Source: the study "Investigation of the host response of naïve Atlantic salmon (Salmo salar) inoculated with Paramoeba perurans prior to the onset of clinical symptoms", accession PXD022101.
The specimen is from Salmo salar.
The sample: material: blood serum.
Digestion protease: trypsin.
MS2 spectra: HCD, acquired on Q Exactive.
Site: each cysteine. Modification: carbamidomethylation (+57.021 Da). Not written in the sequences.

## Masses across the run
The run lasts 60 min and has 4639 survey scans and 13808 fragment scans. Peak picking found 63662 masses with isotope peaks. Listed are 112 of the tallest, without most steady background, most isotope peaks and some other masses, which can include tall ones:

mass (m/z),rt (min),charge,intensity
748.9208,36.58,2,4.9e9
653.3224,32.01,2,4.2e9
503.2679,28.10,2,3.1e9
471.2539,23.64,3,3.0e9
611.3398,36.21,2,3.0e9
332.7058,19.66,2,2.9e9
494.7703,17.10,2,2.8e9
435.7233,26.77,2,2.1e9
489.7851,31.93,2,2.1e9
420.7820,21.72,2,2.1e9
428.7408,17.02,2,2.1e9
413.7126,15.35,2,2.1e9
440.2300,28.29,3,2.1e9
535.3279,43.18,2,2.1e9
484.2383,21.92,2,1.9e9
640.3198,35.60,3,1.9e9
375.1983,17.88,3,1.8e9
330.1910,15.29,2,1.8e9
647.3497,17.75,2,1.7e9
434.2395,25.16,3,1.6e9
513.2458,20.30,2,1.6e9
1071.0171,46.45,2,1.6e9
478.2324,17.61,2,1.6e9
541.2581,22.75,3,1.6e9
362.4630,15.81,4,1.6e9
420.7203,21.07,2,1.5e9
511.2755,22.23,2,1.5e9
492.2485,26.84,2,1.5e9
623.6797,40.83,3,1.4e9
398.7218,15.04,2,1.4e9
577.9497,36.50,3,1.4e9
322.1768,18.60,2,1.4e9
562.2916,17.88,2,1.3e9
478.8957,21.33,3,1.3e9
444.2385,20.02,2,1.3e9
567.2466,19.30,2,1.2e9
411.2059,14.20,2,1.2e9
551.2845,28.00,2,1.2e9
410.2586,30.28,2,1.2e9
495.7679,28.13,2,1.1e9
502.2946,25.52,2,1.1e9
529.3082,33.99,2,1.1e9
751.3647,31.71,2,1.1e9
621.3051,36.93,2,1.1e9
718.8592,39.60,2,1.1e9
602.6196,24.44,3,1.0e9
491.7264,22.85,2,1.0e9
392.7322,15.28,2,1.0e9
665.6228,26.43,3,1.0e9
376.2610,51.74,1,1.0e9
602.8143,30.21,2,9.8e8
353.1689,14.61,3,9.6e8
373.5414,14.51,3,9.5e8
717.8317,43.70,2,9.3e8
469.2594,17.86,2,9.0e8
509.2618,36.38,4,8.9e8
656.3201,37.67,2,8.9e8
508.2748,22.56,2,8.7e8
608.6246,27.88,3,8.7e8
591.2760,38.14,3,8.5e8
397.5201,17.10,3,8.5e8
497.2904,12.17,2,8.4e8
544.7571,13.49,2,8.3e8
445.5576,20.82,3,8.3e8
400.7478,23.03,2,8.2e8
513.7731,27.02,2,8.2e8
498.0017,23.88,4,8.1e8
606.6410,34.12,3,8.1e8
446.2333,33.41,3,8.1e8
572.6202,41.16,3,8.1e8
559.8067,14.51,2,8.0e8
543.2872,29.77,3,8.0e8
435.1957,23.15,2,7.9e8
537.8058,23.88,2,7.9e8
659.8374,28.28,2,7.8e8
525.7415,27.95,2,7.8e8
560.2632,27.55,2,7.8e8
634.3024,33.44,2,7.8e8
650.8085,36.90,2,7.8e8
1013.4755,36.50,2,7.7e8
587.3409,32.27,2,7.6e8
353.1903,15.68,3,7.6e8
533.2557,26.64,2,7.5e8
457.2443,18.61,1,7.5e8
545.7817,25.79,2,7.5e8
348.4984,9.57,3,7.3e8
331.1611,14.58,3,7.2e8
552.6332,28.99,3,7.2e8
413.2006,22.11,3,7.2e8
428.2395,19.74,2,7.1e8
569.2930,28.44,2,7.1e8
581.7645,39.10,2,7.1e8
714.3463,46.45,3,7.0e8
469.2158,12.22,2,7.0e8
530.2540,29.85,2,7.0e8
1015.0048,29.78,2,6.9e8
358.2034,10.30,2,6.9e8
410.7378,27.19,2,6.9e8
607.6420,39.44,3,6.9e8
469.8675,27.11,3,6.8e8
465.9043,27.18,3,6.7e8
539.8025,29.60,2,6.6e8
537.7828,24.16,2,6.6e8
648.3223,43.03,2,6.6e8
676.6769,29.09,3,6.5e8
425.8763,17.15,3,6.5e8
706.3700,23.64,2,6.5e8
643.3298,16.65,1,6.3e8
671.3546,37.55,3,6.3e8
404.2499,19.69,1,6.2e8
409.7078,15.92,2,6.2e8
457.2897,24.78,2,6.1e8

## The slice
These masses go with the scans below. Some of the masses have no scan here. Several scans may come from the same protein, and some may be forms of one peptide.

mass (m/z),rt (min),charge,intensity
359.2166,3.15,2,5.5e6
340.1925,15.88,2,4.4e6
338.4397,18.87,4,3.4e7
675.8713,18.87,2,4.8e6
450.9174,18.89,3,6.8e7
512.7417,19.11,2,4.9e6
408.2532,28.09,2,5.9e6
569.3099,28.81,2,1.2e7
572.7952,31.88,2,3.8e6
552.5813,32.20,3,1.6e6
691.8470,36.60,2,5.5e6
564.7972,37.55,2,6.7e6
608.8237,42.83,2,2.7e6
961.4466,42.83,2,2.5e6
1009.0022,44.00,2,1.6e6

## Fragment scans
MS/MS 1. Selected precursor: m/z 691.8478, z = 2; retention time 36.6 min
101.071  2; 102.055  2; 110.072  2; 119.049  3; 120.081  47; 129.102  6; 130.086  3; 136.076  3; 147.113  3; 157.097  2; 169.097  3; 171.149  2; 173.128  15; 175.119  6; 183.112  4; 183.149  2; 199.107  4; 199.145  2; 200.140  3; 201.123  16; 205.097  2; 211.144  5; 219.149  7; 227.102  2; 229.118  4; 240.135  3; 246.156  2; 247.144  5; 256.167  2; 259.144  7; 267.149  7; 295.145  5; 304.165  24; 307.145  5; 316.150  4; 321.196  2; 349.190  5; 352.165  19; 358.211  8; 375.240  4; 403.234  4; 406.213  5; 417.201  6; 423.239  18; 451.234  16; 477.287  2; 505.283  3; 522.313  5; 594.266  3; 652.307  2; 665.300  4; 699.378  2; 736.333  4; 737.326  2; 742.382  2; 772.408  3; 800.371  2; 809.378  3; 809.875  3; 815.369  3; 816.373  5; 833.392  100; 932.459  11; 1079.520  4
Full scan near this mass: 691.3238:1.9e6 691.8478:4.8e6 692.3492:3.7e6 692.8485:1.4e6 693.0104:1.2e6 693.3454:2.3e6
Ion assignments:
* 175.119 = y1 +R
* 246.156 = y2 +A
* 594.266 = y5 +SCT
* 665.300 = y6 +A
* 736.333 = y7 +A
* 833.392 = y8 +P
* 417.201 = y8 2+
* 932.459 = y9 +V
* 1079.520 = y10 +F
* 157.097 = b2 +VG
* 304.165 = b3 +F
* 451.234 = b4 +F
* 816.373 = y8-NH3
* 129.102 = a2
* 423.239 = a4
* 169.097 = internal PA
* 205.097 = internal GF
* 219.149 = internal FV-CO
* 240.135 = internal PAA
* 247.144 = internal FV
* 267.149 = internal FF-CO
* 295.145 = internal FF
* 352.165 = internal GFF
* 120.081 = imm(F)
ID: VGFFVPAASCTAR 0.99
Source protein: Secreted phosphoprotein 24 (spp2, Q710A1)

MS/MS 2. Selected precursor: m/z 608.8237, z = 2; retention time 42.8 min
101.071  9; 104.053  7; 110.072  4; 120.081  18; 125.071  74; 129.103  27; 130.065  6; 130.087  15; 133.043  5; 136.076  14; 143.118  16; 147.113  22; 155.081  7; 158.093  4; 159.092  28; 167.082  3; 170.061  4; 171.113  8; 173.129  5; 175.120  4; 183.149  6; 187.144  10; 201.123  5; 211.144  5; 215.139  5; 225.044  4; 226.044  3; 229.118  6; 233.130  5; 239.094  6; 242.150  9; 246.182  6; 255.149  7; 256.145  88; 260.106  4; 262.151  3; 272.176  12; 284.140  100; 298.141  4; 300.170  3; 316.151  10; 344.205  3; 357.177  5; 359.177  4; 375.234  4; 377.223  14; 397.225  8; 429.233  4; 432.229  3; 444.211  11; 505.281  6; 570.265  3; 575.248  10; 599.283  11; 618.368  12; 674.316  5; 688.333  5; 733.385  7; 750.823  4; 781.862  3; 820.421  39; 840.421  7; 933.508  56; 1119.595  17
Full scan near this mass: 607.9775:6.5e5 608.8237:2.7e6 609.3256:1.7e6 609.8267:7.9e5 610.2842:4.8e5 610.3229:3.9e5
Ion assignments:
* 147.113 = y1 +K
* 246.182 = y2 +V
* 377.223 = y3 +M
* 505.281 = y4 +Q
* 618.368 = y5 +I
* 733.385 = y6 +D
* 820.421 = y7 +S
* 933.508 = y8 +L
* 1119.595 = y9 +W
* 284.140 = b2 +PW
* 397.225 = b3 +L
* 599.283 = b5 +SD
* 840.421 = b7 +IQ
* 129.103 = y1-H2O
* 130.087 = y1-NH3
* 256.145 = a2
* 173.129 = internal LS-CO
* 201.123 = internal LS
* 229.118 = internal DI
* 242.150 = internal IQ
* 260.106 = internal QM
* 272.176 = internal WL-CO
* 298.141 = internal LSD-H2O
* 300.170 = internal WL
* 316.151 = internal LSD
* 357.177 = internal DIQ
* 359.177 = internal QMV
* 429.233 = internal LSDI
* 444.211 = internal SDIQ
* 101.071 = imm(Q)
* 104.053 = imm(M)
* 159.092 = imm(W)
ID: PWLSDIQMVK 0.99
Source protein: Cystatin (CYT, B5XEA7)

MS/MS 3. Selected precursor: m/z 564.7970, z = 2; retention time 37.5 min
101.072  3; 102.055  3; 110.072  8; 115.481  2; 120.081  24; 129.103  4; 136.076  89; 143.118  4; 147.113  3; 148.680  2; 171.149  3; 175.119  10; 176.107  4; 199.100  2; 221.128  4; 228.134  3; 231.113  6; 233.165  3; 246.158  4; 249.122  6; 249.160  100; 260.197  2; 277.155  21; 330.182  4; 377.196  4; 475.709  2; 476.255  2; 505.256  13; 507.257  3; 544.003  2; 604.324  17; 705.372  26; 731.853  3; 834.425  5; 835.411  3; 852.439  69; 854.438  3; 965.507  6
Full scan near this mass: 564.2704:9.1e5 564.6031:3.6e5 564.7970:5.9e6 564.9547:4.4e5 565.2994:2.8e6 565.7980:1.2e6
Ion assignments:
* 175.119 = y1 +R
* 246.158 = y2 +A
* 377.196 = y3 +M
* 505.256 = y4 +Q
* 604.324 = y5 +V
* 705.372 = y6 +T
* 852.439 = y7 +F
* 277.155 = b2 +YI
* 834.425 = y7-H2O
* 835.411 = y7-NH3
* 507.257 = b4-H2O
* 249.160 = a2
* 221.128 = internal FT-CO
* 228.134 = internal VQ
* 231.113 = internal FT-H2O
* 249.122 = internal FT
* 476.255 = internal FTVQ
* 101.072 = imm(Q)
* 120.081 = imm(F)
* 136.076 = imm(Y)
ID: YIFTVQMAR 0.99
Source protein: Cystatin (CYT, B5XEA7)

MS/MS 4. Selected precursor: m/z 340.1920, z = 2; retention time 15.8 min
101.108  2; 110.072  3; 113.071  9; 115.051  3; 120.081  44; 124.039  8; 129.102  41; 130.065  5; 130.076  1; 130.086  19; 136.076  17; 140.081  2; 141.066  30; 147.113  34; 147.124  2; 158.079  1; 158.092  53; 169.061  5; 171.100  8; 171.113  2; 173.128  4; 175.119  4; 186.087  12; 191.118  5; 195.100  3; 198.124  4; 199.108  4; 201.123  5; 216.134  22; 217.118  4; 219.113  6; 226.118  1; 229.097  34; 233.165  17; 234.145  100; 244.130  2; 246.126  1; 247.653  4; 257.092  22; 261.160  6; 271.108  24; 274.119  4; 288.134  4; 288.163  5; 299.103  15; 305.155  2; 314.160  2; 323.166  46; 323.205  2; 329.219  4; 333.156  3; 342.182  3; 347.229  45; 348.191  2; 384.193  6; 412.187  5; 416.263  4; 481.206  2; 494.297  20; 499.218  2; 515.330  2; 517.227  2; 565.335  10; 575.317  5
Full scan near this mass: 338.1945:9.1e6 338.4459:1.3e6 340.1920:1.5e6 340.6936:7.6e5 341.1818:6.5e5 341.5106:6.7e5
Ion assignments:
* 147.113 = y1 +K
* 234.145 = y2 +S
* 347.229 = y3 +L
* 494.297 = y4 +F
* 247.653 = y4 2+
* 186.087 = b3 +GAG
* 333.156 = b4 +F
* 129.102 = y1-H2O
* 130.086 = y1-NH3
* 216.134 = y2-H2O
* 217.118 = y2-NH3
* 329.219 = y3-H2O
* 158.092 = a3
* 173.128 = internal LS-CO
* 201.123 = internal LS
* 233.165 = internal FL-CO
* 261.160 = internal FL
* 348.191 = internal FLS
* 101.108 = imm(K)
* 120.081 = imm(F)
ID: GAGFLSK 0.75; alternatively GGAFLSK 0.15
These differ by one swap of neighbours.
Source protein: Coronin (LOC106608653, A0A1S3SCZ5), if the peptide is right

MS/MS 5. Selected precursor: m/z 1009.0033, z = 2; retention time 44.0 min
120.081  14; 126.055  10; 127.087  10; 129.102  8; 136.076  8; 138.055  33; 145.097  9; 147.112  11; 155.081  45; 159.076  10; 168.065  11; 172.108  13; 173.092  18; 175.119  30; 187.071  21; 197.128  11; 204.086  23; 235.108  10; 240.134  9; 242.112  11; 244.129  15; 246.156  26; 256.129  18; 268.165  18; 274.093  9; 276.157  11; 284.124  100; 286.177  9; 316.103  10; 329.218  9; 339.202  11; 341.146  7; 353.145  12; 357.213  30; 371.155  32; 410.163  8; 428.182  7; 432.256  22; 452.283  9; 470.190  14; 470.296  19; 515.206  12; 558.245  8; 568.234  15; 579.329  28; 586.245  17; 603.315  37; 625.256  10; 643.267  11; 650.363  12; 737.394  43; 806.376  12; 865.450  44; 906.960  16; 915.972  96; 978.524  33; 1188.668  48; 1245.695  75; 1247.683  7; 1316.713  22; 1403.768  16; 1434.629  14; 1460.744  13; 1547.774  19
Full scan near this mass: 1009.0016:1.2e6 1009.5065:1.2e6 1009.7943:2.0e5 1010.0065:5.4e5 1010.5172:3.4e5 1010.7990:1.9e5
Ion assignments:
* 175.119 = y1 +R
* 246.156 = y2 +A
* 432.256 = y4 +SV
* 579.329 = y5 +F
* 650.363 = y6 +A
* 737.394 = y7 +S
* 865.450 = y8 +Q
* 1188.668 = y11 +PLL
* 1245.695 = y12 +G
* 1403.768 = y14 +SA
* 915.972 = y19 2+
* 187.071 = b2 +GE
* 284.124 = b3 +P
* 341.146 = b4 +G
* 470.190 = b5 +E
* 906.960 = y19-H2O 2+
* 159.076 = a2
* 256.129 = a3
* 127.087 = internal PG-CO
* 155.081 = internal PG
* 235.108 = internal FS
* 268.165 = internal GPL
* 339.202 = internal AGPL
* 371.155 = internal PGES
* 515.206 = internal PGESGS
* 120.081 = imm(F)
ID: GEPGESGSAGPLLQSAFSVAR 0.99
Source protein: Complement C1q subcomponent subunit C (c1qc, A0ABM3CI90)

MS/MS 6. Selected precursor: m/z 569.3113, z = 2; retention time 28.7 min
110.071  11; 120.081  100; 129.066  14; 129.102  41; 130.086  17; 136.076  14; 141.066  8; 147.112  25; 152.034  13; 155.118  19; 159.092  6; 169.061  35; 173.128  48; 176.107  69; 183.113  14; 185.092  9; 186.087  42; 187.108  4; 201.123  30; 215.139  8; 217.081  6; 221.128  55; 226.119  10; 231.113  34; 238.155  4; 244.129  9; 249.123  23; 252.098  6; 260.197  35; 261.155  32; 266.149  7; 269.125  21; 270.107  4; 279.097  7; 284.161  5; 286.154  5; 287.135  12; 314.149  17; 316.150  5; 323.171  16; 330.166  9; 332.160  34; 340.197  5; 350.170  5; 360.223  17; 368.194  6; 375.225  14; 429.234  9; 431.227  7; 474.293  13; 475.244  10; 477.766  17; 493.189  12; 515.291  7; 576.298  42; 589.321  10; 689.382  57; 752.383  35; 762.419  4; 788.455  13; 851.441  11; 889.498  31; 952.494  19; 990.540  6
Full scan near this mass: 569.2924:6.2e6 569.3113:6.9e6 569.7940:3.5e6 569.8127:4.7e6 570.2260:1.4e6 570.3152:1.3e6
Ion assignments:
* 147.112 = y1 +K
* 261.155 = y2 +N
* 360.223 = y3 +V
* 576.298 = y5 +TD
* 689.382 = y6 +I
* 788.455 = y7 +V
* 889.498 = y8 +T
* 990.540 = y9 +T
* 249.123 = b2 +FT
* 350.170 = b3 +T
* 129.102 = y1-H2O
* 130.086 = y1-NH3
* 244.129 = y2-NH3
* 231.113 = b2-H2O
* 332.160 = b3-H2O
* 431.227 = b4-H2O
* 221.128 = a2
* 173.128 = internal TV-CO
* 183.113 = internal TV-H2O
* 201.123 = internal TV
* 215.139 = internal IT
* 217.081 = internal TD
* 316.150 = internal TDV
* 330.166 = internal ITD
* 429.234 = internal VITD
* 120.081 = imm(F)
ID: FTTVITDVNK 0.99
Source protein: Complement C1q subcomponent subunit C (c1qc, A0ABM3CI90)
Probably mixed in: GQTVYDVDLK, 2+, precursor 569.29. Ions: b2 186.087, y2 260.197, b3 287.135, y3 375.225, y4 474.293, y5 589.321, y6 752.383, y8 952.494

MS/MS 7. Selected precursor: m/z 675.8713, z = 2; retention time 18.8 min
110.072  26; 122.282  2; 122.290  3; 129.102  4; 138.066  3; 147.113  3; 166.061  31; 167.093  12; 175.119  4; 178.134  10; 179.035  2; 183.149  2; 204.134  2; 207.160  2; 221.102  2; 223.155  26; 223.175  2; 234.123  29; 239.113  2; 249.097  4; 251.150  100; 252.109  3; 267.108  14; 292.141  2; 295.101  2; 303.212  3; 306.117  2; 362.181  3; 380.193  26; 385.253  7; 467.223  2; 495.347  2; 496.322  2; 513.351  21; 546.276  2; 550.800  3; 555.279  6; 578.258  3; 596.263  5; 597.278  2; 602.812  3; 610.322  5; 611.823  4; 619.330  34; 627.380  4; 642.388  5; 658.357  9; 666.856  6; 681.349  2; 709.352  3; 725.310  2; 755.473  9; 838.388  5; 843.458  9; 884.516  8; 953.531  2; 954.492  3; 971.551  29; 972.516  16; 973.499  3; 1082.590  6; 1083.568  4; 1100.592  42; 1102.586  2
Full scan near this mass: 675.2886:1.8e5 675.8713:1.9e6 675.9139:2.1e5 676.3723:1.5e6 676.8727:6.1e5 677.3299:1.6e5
Ion assignments:
* 147.113 = y1 +K
* 303.212 = y2 +R
* 513.351 = y4 +PI
* 642.388 = y5 +E
* 755.473 = y6 +L
* 884.516 = y7 +E
* 971.551 = y8 +S
* 1100.592 = y9 +E
* 550.800 = y9 2+
* 619.330 = y10 2+ +H
* 251.150 = b2 +LH
* 380.193 = b3 +E
* 467.223 = b4 +S
* 596.263 = b5 +E
* 709.352 = b6 +L
* 838.388 = b7 +E
* 602.812 = b10 2+ +PIR
* 129.102 = y1-H2O
* 496.322 = y4-NH3
* 953.531 = y8-H2O
* 1082.590 = y9-H2O
* 1083.568 = y9-NH3
* 610.322 = y10-H2O 2+
* 362.181 = b3-H2O
* 578.258 = b5-H2O
* 223.155 = a2
* 666.856 = p-H2O 2+
* 239.113 = internal HE-CO
* 249.097 = internal HE-H2O
* 267.108 = internal HE
* 110.072 = imm(H)
ID: LHESELEPIRK 0.99
Source protein: Saxitoxin and tetrodotoxin-binding protein 1 (LOC106611802, A0A1S3SU51)

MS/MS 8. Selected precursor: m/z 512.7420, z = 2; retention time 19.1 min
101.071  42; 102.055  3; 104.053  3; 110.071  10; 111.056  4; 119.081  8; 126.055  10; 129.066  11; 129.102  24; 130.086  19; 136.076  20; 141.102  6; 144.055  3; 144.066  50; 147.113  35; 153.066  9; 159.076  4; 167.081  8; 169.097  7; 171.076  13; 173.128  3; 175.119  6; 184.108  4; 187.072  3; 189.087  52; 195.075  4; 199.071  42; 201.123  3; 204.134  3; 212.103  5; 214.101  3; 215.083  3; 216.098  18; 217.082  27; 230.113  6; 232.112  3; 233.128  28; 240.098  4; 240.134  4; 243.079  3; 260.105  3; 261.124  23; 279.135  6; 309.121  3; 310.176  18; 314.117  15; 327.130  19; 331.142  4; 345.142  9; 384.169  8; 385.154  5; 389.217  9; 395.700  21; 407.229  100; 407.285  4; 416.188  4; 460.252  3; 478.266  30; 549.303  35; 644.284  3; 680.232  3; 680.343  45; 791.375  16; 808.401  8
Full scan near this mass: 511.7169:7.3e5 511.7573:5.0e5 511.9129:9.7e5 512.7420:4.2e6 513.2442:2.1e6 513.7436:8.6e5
Ion assignments:
* 147.113 = y1 +K
* 310.176 = y2 +Y
* 407.229 = y3 +P
* 478.266 = y4 +A
* 549.303 = y5 +A
* 680.343 = y6 +M
* 808.401 = y7 +Q
* 217.082 = b2 +DT
* 345.142 = b3 +Q
* 129.102 = y1-H2O
* 130.086 = y1-NH3
* 389.217 = y3-H2O
* 460.252 = y4-H2O
* 791.375 = y7-NH3
* 199.071 = b2-H2O
* 327.130 = b3-H2O
* 189.087 = a2
* 141.102 = internal AP-CO
* 169.097 = internal AP
* 212.103 = internal TQ-H2O
* 230.113 = internal TQ
* 232.112 = internal QM-CO
* 233.128 = internal PY-CO
* 240.134 = internal AAP
* 260.105 = internal QM
* 261.124 = internal PY
* 331.142 = internal QMA
* 101.071 = imm(Q)
* 104.053 = imm(M)
* 136.076 = imm(Y)
ID: DTQMAAPYK 0.99
Source protein: Cystatin (CYT, B5XEA7)

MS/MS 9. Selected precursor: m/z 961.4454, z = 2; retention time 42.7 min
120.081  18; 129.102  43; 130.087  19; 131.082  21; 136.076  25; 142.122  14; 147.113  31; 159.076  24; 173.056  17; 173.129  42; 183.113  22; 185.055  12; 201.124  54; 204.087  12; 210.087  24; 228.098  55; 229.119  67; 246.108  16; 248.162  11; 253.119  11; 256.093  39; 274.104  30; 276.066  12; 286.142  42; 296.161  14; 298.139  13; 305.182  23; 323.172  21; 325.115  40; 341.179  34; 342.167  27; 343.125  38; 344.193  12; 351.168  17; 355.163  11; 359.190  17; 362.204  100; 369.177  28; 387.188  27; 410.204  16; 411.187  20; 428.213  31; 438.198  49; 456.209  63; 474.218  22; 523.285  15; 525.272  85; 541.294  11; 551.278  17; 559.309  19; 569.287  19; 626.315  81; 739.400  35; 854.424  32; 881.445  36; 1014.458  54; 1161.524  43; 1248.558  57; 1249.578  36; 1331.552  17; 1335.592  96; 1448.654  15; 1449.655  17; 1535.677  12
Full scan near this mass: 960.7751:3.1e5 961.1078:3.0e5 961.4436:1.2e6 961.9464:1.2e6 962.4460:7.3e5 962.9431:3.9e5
Ion assignments:
* 147.113 = y1 +K
* 248.162 = y2 +T
* 305.182 = y3 +G
* 362.204 = y4 +G
* 525.272 = y5 +Y
* 626.315 = y6 +T
* 739.400 = y7 +L
* 854.424 = y8 +D
* 1014.458 = y9 +C
* 1161.524 = y10 +F
* 1248.558 = y11 +S
* 1335.592 = y12 +S
* 229.119 = b2 +LD
* 286.142 = b3 +G
* 387.188 = b4 +T
* 474.218 = b5 +S
* 129.102 = y1-H2O
* 130.087 = y1-NH3
* 344.193 = y4-H2O
* 369.177 = b4-H2O
* 456.209 = b5-H2O
* 569.287 = b6-H2O
* 201.124 = a2
* 359.190 = a4
* 131.082 = internal GT-CO
* 159.076 = internal GT
* 173.056 = internal DG
* 228.098 = internal GTS-H2O
* 246.108 = internal GTS
* 256.093 = internal DGT-H2O
* 274.104 = internal DGT
* 276.066 = internal CD
* 120.081 = imm(F)
* 136.076 = imm(Y)
ID: LDGTSLSSFCDLTYGGTK 0.99
Source protein: Complement C1q subcomponent subunit C (c1qc, A0ABM3CI90)

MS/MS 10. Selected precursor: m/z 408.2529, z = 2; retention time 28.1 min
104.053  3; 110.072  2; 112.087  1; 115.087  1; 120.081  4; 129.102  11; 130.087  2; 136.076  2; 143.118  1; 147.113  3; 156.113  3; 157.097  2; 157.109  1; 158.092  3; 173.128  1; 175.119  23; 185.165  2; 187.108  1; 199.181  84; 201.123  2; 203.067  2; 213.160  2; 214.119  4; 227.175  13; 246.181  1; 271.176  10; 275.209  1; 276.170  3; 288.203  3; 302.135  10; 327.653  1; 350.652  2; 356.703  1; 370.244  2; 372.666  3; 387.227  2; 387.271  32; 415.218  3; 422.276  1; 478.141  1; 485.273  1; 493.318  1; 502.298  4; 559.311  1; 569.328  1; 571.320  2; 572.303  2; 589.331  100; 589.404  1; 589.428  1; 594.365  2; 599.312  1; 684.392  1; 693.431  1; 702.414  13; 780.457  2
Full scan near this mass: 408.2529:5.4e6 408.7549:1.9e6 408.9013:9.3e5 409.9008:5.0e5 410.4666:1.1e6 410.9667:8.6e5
Ion assignments:
* 175.119 = y1 +R
* 288.203 = y2 +I
* 387.271 = y3 +V
* 502.298 = y4 +D
* 589.331 = y5 +S
* 702.414 = y6 +I
* 227.175 = b2 +LI
* 157.109 = y1-H2O
* 158.092 = y1-NH3
* 271.176 = y2-NH3
* 370.244 = y3-NH3
* 485.273 = y4-NH3
* 571.320 = y5-H2O
* 572.303 = y5-NH3
* 199.181 = a2
* 173.128 = internal IS-CO
* 185.165 = internal VI-CO
* 201.123 = internal IS
* 203.067 = internal SD
* 213.160 = internal VI
* 302.135 = internal SDV
* 415.218 = internal ISDV
* 112.087 = imm(R-NH3)
ID: LISDVIR 0.99
Source protein: Glycerol-3-phosphate dehydrogenase [NAD(+)] (LOC100136539, Q98SJ9)

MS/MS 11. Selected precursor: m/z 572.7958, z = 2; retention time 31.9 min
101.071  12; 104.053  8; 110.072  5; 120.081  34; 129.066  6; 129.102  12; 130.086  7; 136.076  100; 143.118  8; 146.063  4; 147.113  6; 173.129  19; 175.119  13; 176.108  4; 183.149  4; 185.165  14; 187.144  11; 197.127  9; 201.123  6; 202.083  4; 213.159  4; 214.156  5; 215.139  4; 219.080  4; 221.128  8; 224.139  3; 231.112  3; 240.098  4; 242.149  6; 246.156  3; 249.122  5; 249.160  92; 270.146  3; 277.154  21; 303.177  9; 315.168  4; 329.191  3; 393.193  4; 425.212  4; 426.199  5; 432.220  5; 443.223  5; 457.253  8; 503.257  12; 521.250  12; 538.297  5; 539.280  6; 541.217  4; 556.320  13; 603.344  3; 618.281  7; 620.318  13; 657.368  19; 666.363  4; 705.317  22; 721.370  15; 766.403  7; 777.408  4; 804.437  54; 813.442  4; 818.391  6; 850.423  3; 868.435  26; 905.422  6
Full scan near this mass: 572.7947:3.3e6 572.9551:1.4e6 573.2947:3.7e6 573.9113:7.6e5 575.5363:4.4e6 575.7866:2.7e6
Compared with scan 3, this peptide measures about 16.00 Da heavier. Recurring here: that scan's b2, y1 and y2. Moved by the same mass: that scan's y3 to 393.193, y4 to 521.250, y5 to 620.318, y6 to 721.370, y7 to 868.435.
Ion assignments:
* 175.119 = y1 +R
* 246.156 = y2 +A
* 393.193 = y3 +M[+15.9949]
* 521.250 = y4 +Q
* 620.318 = y5 +V
* 721.370 = y6 +T
* 868.435 = y7 +F
* 277.154 = b2 +YI
* 329.191 = y3-CH4SO
* 457.253 = y4-CH4SO
* 556.320 = y5-CH4SO
* 657.368 = y6-CH4SO
* 804.437 = y7-CH4SO
* 850.423 = y7-H2O
* 249.160 = a2
* 173.129 = internal TV-CO
* 201.123 = internal TV
* 219.080 = internal M[+15.9949]A
* 221.128 = internal FT-CO
* 231.112 = internal FT-H2O
* 249.122 = internal FT
* 101.071 = imm(Q)
* 104.053 = imm(M)
* 120.081 = imm(F)
* 136.076 = imm(Y)
ID: YIFTVQM[+15.9949]AR 0.99
Source protein: Cystatin (CYT, B5XEA7)

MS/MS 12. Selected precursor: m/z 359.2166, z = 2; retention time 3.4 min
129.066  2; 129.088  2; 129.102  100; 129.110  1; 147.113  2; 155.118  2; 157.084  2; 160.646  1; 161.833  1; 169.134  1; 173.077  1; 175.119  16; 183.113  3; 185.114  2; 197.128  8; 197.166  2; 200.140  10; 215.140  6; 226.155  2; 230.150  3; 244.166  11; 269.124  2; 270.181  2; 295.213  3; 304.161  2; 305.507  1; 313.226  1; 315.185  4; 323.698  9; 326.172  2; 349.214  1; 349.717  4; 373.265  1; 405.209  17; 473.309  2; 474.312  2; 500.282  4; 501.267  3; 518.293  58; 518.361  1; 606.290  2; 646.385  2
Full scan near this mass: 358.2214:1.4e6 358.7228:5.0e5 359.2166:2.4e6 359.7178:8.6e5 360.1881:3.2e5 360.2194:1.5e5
Ion assignments: no ion series assigned
ID: no peptide assigned

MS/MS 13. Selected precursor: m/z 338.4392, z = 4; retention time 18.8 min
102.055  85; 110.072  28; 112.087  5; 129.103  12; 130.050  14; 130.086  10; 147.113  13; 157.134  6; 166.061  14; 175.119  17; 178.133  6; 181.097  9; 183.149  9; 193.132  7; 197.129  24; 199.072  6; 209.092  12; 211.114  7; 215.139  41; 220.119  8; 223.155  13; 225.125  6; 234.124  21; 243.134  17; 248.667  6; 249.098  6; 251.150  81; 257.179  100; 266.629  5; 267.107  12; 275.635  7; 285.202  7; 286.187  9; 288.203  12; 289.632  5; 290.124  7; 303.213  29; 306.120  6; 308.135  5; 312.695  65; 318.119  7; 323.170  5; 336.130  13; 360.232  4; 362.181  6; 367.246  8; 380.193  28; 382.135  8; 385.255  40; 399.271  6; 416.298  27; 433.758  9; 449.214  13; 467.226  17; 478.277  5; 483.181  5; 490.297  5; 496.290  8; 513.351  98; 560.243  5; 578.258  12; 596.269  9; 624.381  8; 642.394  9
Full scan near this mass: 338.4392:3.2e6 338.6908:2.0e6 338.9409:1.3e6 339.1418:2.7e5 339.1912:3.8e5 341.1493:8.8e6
The same neutral mass as scan 7, in a different charge state and at about the same time. The peaks in common include that scan's b2, b3, b4, b5, y1, y2, y4 and y5.
Ion assignments:
* 147.113 = y1 +K
* 303.213 = y2 +R
* 416.298 = y3 +I
* 513.351 = y4 +P
* 257.179 = y4 2+
* 642.394 = y5 +E
* 251.150 = b2 +LH
* 380.193 = b3 +E
* 467.226 = b4 +S
* 596.269 = b5 +E
* 129.103 = y1-H2O
* 130.086 = y1-NH3
* 285.202 = y2-H2O
* 286.187 = y2-NH3
* 399.271 = y3-NH3
* 248.667 = y4-NH3 2+
* 624.381 = y5-H2O
* 312.695 = y5-H2O 2+
* 433.758 = y7-H2O 2+
* 362.181 = b3-H2O
* 449.214 = b4-H2O
* 578.258 = b5-H2O
* 289.632 = b5-H2O 2+
* 223.155 = a2
* 215.139 = internal EL-CO
* 225.125 = internal EL-H2O
* 243.134 = internal EL
* 249.098 = internal HE-H2O
* 267.107 = internal HE
* 367.246 = internal PIR
* 483.181 = internal HESE
* 496.290 = internal EPIR
* 102.055 = imm(E)
* 110.072 = imm(H)
* 112.087 = imm(R-NH3)
ID: LHESELEPIRK 0.99
Source protein: Saxitoxin and tetrodotoxin-binding protein 1 (LOC106611802, A0A1S3SU51)

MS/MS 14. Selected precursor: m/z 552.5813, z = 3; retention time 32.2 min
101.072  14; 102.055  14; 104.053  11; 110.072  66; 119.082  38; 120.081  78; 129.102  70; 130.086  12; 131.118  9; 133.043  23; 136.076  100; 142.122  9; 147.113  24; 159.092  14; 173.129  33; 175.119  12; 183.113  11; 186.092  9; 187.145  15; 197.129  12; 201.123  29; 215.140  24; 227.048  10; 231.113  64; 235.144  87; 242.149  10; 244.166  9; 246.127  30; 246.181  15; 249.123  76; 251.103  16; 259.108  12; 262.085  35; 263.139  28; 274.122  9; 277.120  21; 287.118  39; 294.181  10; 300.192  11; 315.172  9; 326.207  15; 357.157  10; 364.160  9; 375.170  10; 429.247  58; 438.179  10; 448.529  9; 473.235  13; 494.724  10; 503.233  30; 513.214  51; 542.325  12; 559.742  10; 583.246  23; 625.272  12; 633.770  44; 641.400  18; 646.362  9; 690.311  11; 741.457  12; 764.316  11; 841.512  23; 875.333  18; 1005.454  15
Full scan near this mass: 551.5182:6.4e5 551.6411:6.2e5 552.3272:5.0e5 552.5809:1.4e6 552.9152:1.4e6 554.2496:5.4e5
Ion assignments:
* 287.118 = y2 +HM
* 513.214 = y4 +PE
* 764.316 = y6 +NH
* 1005.454 = y8 +LQ
* 503.233 = y8 2+
* 583.246 = y9 2+ +C
* 633.770 = y10 2+ +T
* 690.311 = y11 2+ +I
* 277.120 = b2 +EF
* 875.333 = y7-NH3
* 438.179 = y7-NH3 2+
* 494.724 = y8-NH3 2+
* 259.108 = b2-H2O
* 473.235 = b4-H2O
* 102.055 = a1
* 249.123 = a2
* 357.157 = internal ITC-H2O
* 364.160 = internal HPE
* 375.170 = internal ITC
* 101.072 = imm(Q)
* 104.053 = imm(M)
* 110.072 = imm(H)
* 120.081 = imm(F)
* 133.043 = imm(C(cam))
ID: EFITCLQNHPEHM 0.99
Source protein: Glycerol-3-phosphate dehydrogenase [NAD(+)] (LOC100136539, Q98SJ9)

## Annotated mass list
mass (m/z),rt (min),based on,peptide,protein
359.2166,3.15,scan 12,unknown,-
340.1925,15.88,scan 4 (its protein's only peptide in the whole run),GAGFLSK (uncertain),"Coronin (A0A1S3SCZ5), if the peptide is right (rests on one peptide)"
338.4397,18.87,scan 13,LHESELEPIRK,Saxitoxin and tetrodotoxin-binding protein 1 (A0A1S3SU51)
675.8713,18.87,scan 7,LHESELEPIRK,Saxitoxin and tetrodotoxin-binding protein 1 (A0A1S3SU51)
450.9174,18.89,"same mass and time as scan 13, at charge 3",LHESELEPIRK,Saxitoxin and tetrodotoxin-binding protein 1 (A0A1S3SU51)
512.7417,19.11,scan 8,DTQMAAPYK,CYT
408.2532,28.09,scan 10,LISDVIR,Glycerol-3-phosphate dehydrogenase [NAD(+)] (Q98SJ9)
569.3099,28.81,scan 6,FTTVITDVNK,c1qc
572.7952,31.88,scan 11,YIFTVQM[+15.9949]AR,CYT
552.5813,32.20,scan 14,EFITCLQNHPEHM,Glycerol-3-phosphate dehydrogenase [NAD(+)] (Q98SJ9)
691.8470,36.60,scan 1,VGFFVPAASCTAR,spp2
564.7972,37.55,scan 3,YIFTVQMAR,CYT
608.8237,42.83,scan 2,PWLSDIQMVK,CYT
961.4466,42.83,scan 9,LDGTSLSSFCDLTYGGTK,c1qc
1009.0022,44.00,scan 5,GEPGESGSAGPLLQSAFSVAR,c1qc

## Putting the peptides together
- Scans 2, 3, 8 and 11: 3 peptides of Cystatin (CYT, B5XEA7). These scans cover residues 76-84, 101-109 and 118-127 of its 132 residues.
- Scans 5, 6 and 9: 3 peptides of Complement C1q subcomponent subunit C (c1qc, A0ABM3CI90). These scans cover residues 101-121, 135-144 and 179-196 of its 242 residues.
- Scans 10 and 14: 2 peptides of Glycerol-3-phosphate dehydrogenase [NAD(+)] (LOC100136539, Q98SJ9). These scans cover residues 131-137 and 338-350 of its 350 residues.